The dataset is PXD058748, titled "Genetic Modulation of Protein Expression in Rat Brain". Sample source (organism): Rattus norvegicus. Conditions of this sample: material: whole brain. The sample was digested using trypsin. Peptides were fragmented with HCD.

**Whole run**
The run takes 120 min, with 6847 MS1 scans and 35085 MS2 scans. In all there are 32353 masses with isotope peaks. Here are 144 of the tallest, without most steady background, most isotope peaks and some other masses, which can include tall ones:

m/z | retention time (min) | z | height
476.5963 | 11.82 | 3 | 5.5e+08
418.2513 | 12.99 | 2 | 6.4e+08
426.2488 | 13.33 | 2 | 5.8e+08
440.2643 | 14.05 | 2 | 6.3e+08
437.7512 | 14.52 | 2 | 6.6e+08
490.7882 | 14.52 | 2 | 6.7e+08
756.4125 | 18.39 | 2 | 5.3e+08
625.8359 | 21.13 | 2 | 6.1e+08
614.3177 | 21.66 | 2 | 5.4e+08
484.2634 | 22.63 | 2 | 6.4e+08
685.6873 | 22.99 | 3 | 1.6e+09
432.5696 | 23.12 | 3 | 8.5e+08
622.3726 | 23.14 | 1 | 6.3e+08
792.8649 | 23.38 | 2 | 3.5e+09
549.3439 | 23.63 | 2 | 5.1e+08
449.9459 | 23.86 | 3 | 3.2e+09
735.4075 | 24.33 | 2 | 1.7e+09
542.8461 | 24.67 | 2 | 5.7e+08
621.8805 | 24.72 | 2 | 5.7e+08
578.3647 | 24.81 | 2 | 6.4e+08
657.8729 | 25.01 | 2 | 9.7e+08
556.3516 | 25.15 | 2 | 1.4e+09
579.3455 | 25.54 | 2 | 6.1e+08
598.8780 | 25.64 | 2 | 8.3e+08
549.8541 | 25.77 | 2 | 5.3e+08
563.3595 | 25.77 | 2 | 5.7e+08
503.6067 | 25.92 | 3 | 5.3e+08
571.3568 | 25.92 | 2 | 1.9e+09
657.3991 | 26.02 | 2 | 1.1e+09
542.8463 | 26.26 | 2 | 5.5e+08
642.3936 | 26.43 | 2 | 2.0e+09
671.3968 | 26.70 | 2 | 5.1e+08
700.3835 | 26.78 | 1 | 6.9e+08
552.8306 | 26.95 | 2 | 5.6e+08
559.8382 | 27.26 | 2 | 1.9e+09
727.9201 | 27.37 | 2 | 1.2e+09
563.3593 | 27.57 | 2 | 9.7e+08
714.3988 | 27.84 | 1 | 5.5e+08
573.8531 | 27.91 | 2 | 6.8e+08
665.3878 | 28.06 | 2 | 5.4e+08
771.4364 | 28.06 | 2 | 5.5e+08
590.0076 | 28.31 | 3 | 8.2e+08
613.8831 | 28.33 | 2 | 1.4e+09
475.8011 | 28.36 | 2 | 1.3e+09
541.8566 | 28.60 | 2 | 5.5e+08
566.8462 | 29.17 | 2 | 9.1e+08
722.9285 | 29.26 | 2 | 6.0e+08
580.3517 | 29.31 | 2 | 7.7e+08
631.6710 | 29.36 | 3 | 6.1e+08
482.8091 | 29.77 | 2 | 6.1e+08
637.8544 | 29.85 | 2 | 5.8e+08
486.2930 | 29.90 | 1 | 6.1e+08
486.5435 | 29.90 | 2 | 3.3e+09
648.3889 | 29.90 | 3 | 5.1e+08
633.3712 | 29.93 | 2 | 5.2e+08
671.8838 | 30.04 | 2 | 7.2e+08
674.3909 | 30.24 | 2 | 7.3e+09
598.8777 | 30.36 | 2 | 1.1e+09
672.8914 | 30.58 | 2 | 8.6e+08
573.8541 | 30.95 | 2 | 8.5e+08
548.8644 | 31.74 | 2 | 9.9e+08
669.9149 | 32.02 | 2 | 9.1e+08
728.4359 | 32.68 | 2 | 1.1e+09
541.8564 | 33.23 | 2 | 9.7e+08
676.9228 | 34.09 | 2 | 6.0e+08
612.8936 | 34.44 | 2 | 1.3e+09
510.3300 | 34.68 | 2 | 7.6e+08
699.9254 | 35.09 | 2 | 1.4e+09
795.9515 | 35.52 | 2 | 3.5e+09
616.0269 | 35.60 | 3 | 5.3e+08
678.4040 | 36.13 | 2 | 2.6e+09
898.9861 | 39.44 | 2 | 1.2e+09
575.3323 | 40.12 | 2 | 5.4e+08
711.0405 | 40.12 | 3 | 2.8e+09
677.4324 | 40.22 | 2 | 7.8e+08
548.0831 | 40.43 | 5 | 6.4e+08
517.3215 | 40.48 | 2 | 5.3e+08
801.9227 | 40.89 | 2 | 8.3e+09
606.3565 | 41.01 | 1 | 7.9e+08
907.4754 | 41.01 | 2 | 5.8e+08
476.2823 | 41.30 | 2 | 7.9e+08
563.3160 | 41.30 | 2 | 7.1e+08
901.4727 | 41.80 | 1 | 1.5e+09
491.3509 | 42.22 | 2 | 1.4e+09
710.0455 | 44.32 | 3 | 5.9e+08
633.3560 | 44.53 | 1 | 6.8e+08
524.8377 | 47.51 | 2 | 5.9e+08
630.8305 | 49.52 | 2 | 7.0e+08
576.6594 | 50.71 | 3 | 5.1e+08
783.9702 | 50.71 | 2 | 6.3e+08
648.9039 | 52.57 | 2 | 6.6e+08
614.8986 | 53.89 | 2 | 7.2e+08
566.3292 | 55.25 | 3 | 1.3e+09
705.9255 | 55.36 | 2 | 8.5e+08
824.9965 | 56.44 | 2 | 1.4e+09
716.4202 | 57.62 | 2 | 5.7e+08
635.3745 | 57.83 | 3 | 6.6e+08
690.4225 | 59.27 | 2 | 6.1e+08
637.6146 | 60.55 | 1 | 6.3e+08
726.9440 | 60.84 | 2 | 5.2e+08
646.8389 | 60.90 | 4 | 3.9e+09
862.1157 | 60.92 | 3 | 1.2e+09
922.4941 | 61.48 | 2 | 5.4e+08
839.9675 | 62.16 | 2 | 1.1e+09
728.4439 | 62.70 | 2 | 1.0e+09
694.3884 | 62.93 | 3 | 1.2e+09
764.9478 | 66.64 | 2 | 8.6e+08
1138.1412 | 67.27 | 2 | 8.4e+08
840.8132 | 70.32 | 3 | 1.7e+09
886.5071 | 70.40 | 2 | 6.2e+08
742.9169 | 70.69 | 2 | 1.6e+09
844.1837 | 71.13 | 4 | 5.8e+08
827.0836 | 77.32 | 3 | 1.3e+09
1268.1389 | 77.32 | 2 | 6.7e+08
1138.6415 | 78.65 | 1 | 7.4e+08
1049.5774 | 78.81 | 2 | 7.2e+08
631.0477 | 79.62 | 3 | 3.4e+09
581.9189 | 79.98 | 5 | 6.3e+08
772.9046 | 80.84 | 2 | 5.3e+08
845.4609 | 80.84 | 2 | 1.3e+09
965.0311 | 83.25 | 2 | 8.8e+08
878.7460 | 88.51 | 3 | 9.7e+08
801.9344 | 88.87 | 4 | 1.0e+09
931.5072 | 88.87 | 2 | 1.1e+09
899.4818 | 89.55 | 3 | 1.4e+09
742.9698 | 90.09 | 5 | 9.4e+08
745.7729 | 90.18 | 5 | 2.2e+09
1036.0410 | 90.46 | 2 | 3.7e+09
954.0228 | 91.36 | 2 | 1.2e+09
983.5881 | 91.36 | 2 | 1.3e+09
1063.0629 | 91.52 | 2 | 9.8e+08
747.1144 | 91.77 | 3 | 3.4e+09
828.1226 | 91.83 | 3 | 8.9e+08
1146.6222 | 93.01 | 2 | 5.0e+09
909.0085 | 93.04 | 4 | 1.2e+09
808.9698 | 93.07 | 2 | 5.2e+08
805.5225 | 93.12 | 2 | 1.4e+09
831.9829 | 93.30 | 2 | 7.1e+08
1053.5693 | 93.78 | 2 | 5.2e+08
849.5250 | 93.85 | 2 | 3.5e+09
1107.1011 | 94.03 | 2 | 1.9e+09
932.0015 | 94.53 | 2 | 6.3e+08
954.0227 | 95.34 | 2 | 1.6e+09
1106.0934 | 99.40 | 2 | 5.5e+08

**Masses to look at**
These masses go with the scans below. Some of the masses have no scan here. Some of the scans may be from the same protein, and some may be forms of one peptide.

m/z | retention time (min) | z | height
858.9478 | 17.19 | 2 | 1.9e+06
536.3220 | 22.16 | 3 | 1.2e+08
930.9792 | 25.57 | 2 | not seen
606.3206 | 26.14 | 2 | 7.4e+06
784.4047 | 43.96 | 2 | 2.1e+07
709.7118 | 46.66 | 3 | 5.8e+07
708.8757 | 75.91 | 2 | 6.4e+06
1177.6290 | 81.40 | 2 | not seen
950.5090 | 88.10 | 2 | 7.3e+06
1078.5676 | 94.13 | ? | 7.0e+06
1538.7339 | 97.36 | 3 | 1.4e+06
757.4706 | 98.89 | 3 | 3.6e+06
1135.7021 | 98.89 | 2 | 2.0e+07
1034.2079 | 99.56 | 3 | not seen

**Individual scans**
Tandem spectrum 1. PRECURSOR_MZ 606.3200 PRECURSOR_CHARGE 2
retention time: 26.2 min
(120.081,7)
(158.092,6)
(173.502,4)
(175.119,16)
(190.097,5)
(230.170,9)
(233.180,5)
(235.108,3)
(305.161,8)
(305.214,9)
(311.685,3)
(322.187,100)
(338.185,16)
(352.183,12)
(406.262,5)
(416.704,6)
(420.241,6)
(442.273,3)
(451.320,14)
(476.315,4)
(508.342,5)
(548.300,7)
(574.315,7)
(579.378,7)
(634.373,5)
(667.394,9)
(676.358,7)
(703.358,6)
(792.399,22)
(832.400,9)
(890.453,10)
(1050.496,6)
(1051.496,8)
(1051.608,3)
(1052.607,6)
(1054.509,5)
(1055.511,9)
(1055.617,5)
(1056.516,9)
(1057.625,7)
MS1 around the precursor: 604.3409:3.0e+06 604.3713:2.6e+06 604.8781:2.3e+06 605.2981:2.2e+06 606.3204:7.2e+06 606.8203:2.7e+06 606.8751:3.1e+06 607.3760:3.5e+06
Matched peaks: 322.187: y2, 792.399: y7, 175.119: y1, 890.453: b6, 305.214: tag ion, 305.161: y2-NH3, 676.358: b4, 548.300: b3, 120.081: imm(F), 158.092: y1-NH3, 420.241: b1
Peptide candidates:
1. [TMTpro]-DGAQVDFR	near certain, 99%

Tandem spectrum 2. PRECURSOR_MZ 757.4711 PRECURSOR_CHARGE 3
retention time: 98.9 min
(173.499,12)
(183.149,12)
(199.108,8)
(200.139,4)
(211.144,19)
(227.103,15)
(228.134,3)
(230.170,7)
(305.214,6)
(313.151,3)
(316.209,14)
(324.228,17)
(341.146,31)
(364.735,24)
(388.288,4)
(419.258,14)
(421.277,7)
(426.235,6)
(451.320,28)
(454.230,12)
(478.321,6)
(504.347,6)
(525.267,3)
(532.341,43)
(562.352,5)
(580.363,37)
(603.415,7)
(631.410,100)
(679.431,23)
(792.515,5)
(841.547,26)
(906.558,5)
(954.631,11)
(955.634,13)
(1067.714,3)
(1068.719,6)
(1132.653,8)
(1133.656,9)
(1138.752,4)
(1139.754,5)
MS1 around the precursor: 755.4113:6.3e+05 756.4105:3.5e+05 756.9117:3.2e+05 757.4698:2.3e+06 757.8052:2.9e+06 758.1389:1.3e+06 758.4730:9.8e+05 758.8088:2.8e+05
Matched peaks: 631.410: b3, 532.341: b2, 580.363: y2, 341.146: int(PEN), 451.320: y1, 841.547: b5, 679.431: y3, 211.144: int(PL), 324.228: int(PLL), 227.103: int(PE), 419.258: b1, 955.634: b6+i, 454.230: int(PENL), 183.149: int(PL-CO), 954.631: b6, 1133.656: y7+i, 199.108: int(PE-CO), 1132.653: y7, 603.415: a3, 305.214: tag ion, 504.347: a2, 562.352: y2-H2O, 906.558: y5, 1139.754: b8+i, 792.515: y4, 1138.752: b8, 200.139: int(NL-CO), 228.134: int(NL), 1067.714: b7
Peptide candidates:
1. [TMTpro]-NLVPLLLAPENLVEK[TMTpro]	near certain, 99%

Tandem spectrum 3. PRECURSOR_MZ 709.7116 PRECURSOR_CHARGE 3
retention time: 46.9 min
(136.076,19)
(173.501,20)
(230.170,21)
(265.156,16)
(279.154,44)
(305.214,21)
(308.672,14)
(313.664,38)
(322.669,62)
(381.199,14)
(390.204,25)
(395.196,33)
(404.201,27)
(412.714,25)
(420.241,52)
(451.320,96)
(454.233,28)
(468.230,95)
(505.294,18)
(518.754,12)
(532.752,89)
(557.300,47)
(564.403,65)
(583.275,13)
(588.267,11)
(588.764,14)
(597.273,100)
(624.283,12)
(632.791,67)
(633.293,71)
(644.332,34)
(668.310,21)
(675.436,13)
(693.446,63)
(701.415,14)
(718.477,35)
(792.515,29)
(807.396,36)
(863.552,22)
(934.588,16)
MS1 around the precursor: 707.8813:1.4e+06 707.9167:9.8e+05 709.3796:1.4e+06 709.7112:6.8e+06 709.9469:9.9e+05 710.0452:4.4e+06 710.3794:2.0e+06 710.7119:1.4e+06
Matched peaks: 597.273: b7^2, 451.320: y1, 468.230: b5^2, 532.752: b6^2, 633.293: b8^2+i, 632.791: b8^2, 564.403: y2, 693.446: y3, 322.669: b3^2, 420.241: b1, 557.300: b2, 279.154: b2^2, 313.664: b3-H2O^2, 807.396: b4, 644.332: b3, 395.196: b4-H2O^2, 792.515: y4, 404.201: b4^2, 863.552: y5, 668.310: b9^2, 305.214: tag ion, 136.076: imm(Y), 934.588: y6, 588.764: b7-NH3^2, 675.436: y3-H2O, 624.283: b8-NH3^2, 588.267: b7-H2O^2
Peptide candidates:
1. [TMTpro]-DHSYQEEAAVELK[TMTpro]	near certain, 99%

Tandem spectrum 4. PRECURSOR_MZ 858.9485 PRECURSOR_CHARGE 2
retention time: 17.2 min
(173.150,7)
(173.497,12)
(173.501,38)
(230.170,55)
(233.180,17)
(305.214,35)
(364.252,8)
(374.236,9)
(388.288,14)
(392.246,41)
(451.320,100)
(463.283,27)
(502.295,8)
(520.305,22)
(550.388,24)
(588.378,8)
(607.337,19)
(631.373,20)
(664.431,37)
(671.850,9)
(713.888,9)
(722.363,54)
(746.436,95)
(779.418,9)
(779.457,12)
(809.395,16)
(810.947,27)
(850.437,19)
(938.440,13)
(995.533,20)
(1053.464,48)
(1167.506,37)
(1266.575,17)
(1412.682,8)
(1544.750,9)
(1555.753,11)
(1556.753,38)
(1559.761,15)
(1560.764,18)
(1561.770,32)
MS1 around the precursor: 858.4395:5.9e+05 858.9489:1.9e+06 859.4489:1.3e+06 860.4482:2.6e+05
Matched peaks: 451.320: y1, 722.363: b4, 1053.464: b7, 392.246: b1, 664.431: y3, 1167.506: b8, 305.214: tag ion, 550.388: y2, 520.305: b2, 995.533: y6, 850.437: prec-NH3^2, 607.337: b3, 1266.575: b9, 809.395: b5, 938.440: b6, 779.457: y4, 502.295: b2-H2O, 364.252: a1
Peptide candidates:
1. [TMTpro]-SQSDSEDNVK[TMTpro]	near certain, 99%

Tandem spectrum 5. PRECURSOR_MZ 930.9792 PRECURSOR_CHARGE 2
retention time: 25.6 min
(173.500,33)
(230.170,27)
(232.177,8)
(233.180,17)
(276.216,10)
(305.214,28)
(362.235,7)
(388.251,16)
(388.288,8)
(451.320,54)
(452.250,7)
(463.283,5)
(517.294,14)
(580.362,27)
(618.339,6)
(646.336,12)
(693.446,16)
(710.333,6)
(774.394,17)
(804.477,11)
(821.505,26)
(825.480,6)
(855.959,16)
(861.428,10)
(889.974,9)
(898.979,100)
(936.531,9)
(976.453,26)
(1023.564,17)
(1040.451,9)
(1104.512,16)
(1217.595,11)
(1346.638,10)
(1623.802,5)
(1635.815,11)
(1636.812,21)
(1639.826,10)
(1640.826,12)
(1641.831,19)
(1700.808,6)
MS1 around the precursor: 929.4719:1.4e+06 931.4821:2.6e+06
Matched peaks: 898.979: prec-CH4SO^2, 451.320: y1, 305.214: tag ion, 580.362: y2, 976.453: b6-CH4SO, 821.505: y4, 774.394: b4-CH4SO, 1023.564: y6, 693.446: y3, 1104.512: b7-CH4SO, 517.294: b2-CH4SO, 646.336: b3-CH4SO, 804.477: y4-NH3, 1217.595: b8-CH4SO, 1346.638: b9-CH4SO, 861.428: b5-CH4SO, 936.531: y5, 1040.451: b6, 452.250: b1, 710.333: b3
Peptide candidates:
1. [TMTpro]-M[Oxidation]EEQSDQLEK[TMTpro]	near certain, 99%

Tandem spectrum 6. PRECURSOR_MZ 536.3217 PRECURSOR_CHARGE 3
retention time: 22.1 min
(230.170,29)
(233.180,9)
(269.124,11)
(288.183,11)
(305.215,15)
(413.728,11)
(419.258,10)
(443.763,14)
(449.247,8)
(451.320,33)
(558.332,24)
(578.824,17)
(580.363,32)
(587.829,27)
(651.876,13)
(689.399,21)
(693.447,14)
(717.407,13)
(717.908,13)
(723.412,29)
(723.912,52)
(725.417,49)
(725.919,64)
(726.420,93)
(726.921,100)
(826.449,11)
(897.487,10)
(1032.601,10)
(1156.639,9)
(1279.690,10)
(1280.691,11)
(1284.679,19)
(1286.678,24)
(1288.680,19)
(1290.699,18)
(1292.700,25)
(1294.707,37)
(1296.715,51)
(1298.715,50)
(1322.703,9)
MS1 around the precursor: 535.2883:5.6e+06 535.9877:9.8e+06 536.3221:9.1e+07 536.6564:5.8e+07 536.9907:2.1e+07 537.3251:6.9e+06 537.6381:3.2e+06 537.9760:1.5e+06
Matched peaks: 451.320: y1, 580.363: y2, 558.332: b2-NH3, 578.824: b8^2, 305.215: tag ion, 693.447: y3, 413.728: b5-NH3^2, 288.183: b2^2, 826.449: b5-NH3, 1032.601: y7, 897.487: b6-NH3, 419.258: b1, 1156.639: b8, 449.247: b6-NH3^2
Peptide candidates:
1. [TMTpro]-NRPGNALEK[TMTpro]	near certain, 99%

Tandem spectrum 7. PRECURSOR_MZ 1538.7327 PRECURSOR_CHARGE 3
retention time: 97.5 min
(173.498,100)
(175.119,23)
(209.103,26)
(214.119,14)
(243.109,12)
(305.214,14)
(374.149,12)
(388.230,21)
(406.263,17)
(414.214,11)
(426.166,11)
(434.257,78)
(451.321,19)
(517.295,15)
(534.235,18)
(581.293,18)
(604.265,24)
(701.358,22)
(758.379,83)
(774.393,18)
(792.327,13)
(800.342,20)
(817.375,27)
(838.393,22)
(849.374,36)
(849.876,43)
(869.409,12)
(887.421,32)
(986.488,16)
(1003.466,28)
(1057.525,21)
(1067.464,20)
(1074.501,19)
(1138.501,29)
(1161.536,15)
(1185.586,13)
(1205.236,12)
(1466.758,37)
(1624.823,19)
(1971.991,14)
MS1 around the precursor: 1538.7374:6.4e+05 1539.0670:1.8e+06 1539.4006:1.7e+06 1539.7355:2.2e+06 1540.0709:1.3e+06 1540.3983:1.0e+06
Matched peaks: 758.379: y7, 434.257: b1, 1466.758: y14, 887.421: y8, 1138.501: b7, 1003.466: b6-CH4SO, 209.103: int(HA), 175.119: y1, 838.393: b4, 701.358: y6, 1057.525: y10, 388.230: y3, 1067.464: b6, 1624.823: y16, 1074.501: b7-CH4SO, 774.393: b4-CH4SO, 581.293: b2, 406.263: a1, 986.488: y9, 517.295: b2-CH4SO, 1161.536: b8-CH4SO, 305.214: tag ion, 214.119: int(NV), 1185.586: y11, 869.409: y8-H2O, 243.109: int(QN), 374.149: int(MQN), 414.214: int(YLH), 426.166: int(FDY)
Peptide candidates:
1. [TMTpro]-EM[Oxidation]QENDASMQNVVFDYLHATAFQGTPLAQAVEGPSENVR	very likely, 90%

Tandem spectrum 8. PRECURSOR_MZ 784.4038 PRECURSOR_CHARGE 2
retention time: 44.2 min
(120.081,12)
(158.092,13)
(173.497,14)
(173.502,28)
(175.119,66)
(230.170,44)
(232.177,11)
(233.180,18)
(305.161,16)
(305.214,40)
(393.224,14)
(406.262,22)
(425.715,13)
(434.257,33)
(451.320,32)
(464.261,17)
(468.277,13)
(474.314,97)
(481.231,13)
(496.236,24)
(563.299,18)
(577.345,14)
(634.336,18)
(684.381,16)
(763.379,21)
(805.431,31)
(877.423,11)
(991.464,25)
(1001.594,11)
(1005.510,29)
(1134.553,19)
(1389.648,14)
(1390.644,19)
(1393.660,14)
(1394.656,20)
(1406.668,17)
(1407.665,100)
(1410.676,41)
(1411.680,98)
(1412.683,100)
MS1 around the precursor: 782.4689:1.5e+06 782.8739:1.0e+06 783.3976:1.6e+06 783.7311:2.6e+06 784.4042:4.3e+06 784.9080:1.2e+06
Matched peaks: 175.119: y1, 305.214: tag ion, 434.257: b1, 805.431: y7, 1005.510: y9, 991.464: b6, 406.262: a1, 763.379: b4, 1134.553: y10, 634.336: b3, 563.299: b2, 464.261: y4, 305.161: y2-NH3, 393.224: y3, 577.345: y5, 158.092: y1-NH3, 120.081: imm(F), 877.423: b5
Peptide candidates:
1. [TMTpro]-EEAENNLAAFR	near certain, 99%

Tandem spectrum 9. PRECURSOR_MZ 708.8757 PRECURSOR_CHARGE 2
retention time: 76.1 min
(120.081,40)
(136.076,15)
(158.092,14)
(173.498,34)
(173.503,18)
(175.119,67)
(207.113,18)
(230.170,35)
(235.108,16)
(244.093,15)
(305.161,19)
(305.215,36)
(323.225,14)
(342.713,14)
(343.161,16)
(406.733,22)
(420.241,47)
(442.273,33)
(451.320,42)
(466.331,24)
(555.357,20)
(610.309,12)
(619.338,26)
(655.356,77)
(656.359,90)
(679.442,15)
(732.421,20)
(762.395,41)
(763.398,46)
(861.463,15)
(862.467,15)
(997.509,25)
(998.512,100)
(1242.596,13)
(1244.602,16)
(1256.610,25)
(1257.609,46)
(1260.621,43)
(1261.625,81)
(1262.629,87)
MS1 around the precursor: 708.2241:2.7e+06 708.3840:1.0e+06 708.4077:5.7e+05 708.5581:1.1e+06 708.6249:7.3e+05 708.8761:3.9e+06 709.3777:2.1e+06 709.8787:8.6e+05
Matched peaks: 655.356: y5, 175.119: y1, 420.241: b1, 762.395: b4, 120.081: imm(F), 305.215: tag ion, 997.509: y8, 305.161: y2-NH3, 343.161: int(VQD), 862.467: b5+i, 861.463: b5, 158.092: y1-NH3
Peptide candidates:
1. [TMTpro]-DVQDVFSFR	near certain, 99%

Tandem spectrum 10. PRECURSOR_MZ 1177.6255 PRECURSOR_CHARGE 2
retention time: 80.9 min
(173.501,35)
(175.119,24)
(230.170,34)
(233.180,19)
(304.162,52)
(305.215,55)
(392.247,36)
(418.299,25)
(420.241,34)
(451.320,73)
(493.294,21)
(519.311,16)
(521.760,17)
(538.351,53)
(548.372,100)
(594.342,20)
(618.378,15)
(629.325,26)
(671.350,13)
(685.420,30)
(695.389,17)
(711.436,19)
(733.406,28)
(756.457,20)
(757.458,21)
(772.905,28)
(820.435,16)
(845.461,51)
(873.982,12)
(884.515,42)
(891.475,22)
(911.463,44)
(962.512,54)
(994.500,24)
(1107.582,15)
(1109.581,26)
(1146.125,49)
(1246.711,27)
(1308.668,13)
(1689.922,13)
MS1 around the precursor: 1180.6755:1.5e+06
Matched peaks: 451.320: y1, 305.215: tag ion, 538.351: y2, 911.463: b6, 884.515: y6, 392.247: b1, 685.420: y3, 994.500: b7-CH4SO, 493.294: b2, 756.457: y4, 594.342: b3, 695.389: b4, 1107.582: b8-CH4SO
Peptide candidates:
1. [TMTpro]-STTTTDM[Oxidation]IAEVGAAFSK[TMTpro]	near certain, 99%

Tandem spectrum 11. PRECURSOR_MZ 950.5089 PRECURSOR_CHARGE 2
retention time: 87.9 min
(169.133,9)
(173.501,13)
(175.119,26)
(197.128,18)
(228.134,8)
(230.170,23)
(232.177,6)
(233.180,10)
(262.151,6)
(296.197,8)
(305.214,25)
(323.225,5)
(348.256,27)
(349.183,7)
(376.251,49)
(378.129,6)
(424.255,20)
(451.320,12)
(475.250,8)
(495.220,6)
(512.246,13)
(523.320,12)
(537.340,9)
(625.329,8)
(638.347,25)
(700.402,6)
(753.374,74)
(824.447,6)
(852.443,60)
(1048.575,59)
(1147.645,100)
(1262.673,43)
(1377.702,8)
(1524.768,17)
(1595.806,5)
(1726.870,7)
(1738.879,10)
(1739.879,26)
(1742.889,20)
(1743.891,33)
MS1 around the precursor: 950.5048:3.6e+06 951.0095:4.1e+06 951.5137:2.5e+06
Matched peaks: 753.374: b4, 852.443: b5, 376.251: b1, 1262.673: y11, 348.256: a1, 175.119: y1, 305.214: tag ion, 638.347: b3, 424.255: int(PVVQ), 197.128: int(VP), 1524.768: y13, 512.246: y4, 523.320: b2, 537.340: int(PVVQI), 169.133: int(VP-CO), 296.197: int(VPV), 625.329: y5, 1377.702: y12, 228.134: int(VQ), 349.183: y3, 495.220: y4-NH3, 262.151: y2, 824.447: a5, 700.402: int(PVVQIY), 378.129: int(FDD)
Peptide candidates:
1. [TMTpro]-AFDDVPVVQIYSSR	near certain, 99%

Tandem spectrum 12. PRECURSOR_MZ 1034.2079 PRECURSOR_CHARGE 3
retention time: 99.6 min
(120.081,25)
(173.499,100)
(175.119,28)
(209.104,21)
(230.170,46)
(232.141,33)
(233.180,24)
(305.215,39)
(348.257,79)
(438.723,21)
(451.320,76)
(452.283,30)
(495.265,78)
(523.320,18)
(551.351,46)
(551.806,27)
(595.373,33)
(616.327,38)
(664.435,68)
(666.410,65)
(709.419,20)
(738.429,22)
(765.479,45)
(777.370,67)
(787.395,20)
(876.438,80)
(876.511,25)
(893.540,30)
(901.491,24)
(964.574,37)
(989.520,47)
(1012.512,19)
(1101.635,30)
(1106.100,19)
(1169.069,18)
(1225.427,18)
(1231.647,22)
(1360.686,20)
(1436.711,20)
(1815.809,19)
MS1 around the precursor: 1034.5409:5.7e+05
Matched peaks: 876.438: b6, 451.320: y1, 777.370: b5, 666.410: y4, 989.520: b7, 765.479: y5, 305.215: tag ion, 964.574: y7, 595.373: y3, 893.540: y6, 1101.635: y8, 120.081: imm(F), 876.511: y6-NH3, 1231.647: b9, 209.104: int(HA), 1360.686: b10
Peptide candidates:
1. [TMTpro]-DGNGEVLLEEFSEYIHAQVASGK[TMTpro]	near certain, 99%

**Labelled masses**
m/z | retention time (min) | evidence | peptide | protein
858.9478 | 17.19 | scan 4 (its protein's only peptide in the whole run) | [TMTpro]-SQSDSEDNVK[TMTpro] | Gcc2 (rests on one peptide)
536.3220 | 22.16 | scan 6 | [TMTpro]-NRPGNALEK[TMTpro] | Uqcrc1
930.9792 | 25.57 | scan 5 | [TMTpro]-M[Oxidation]EEQSDQLEK[TMTpro] | Hip1r
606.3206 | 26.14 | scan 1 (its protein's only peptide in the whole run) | [TMTpro]-DGAQVDFR | Rbm6 (rests on one peptide)
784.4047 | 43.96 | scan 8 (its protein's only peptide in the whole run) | [TMTpro]-EEAENNLAAFR | Des (rests on one peptide)
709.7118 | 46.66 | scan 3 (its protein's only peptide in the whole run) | [TMTpro]-DHSYQEEAAVELK[TMTpro] | Mog (rests on one peptide)
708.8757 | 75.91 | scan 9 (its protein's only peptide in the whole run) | [TMTpro]-DVQDVFSFR | Stat2 (rests on one peptide)
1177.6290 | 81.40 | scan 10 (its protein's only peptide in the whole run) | [TMTpro]-STTTTDM[Oxidation]IAEVGAAFSK[TMTpro] | Naxd (rests on one peptide)
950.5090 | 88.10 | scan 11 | [TMTpro]-AFDDVPVVQIYSSR | Clasp1
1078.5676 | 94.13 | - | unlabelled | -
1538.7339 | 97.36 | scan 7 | [TMTpro]-EM[Oxidation]QENDASMQNVVFDYLHATAFQGTPLAQAVEGPSENVR | Uqcrc1
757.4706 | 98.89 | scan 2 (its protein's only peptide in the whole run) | [TMTpro]-NLVPLLLAPENLVEK[TMTpro] | Atl2 (rests on one peptide)
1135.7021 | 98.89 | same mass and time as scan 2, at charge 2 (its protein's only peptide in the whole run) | [TMTpro]-NLVPLLLAPENLVEK[TMTpro] | Atl2 (rests on one peptide)
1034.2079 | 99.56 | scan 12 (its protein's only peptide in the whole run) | [TMTpro]-DGNGEVLLEEFSEYIHAQVASGK[TMTpro] | Fkbp9 (rests on one peptide)

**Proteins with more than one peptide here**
- Scans 6 and 7: 2 peptides of Cytochrome b-c1 complex subunit 1, mitochondrial (Uqcrc1, Q68FY0). These scans cover residues 103-111 and 171-209 of its 480 residues.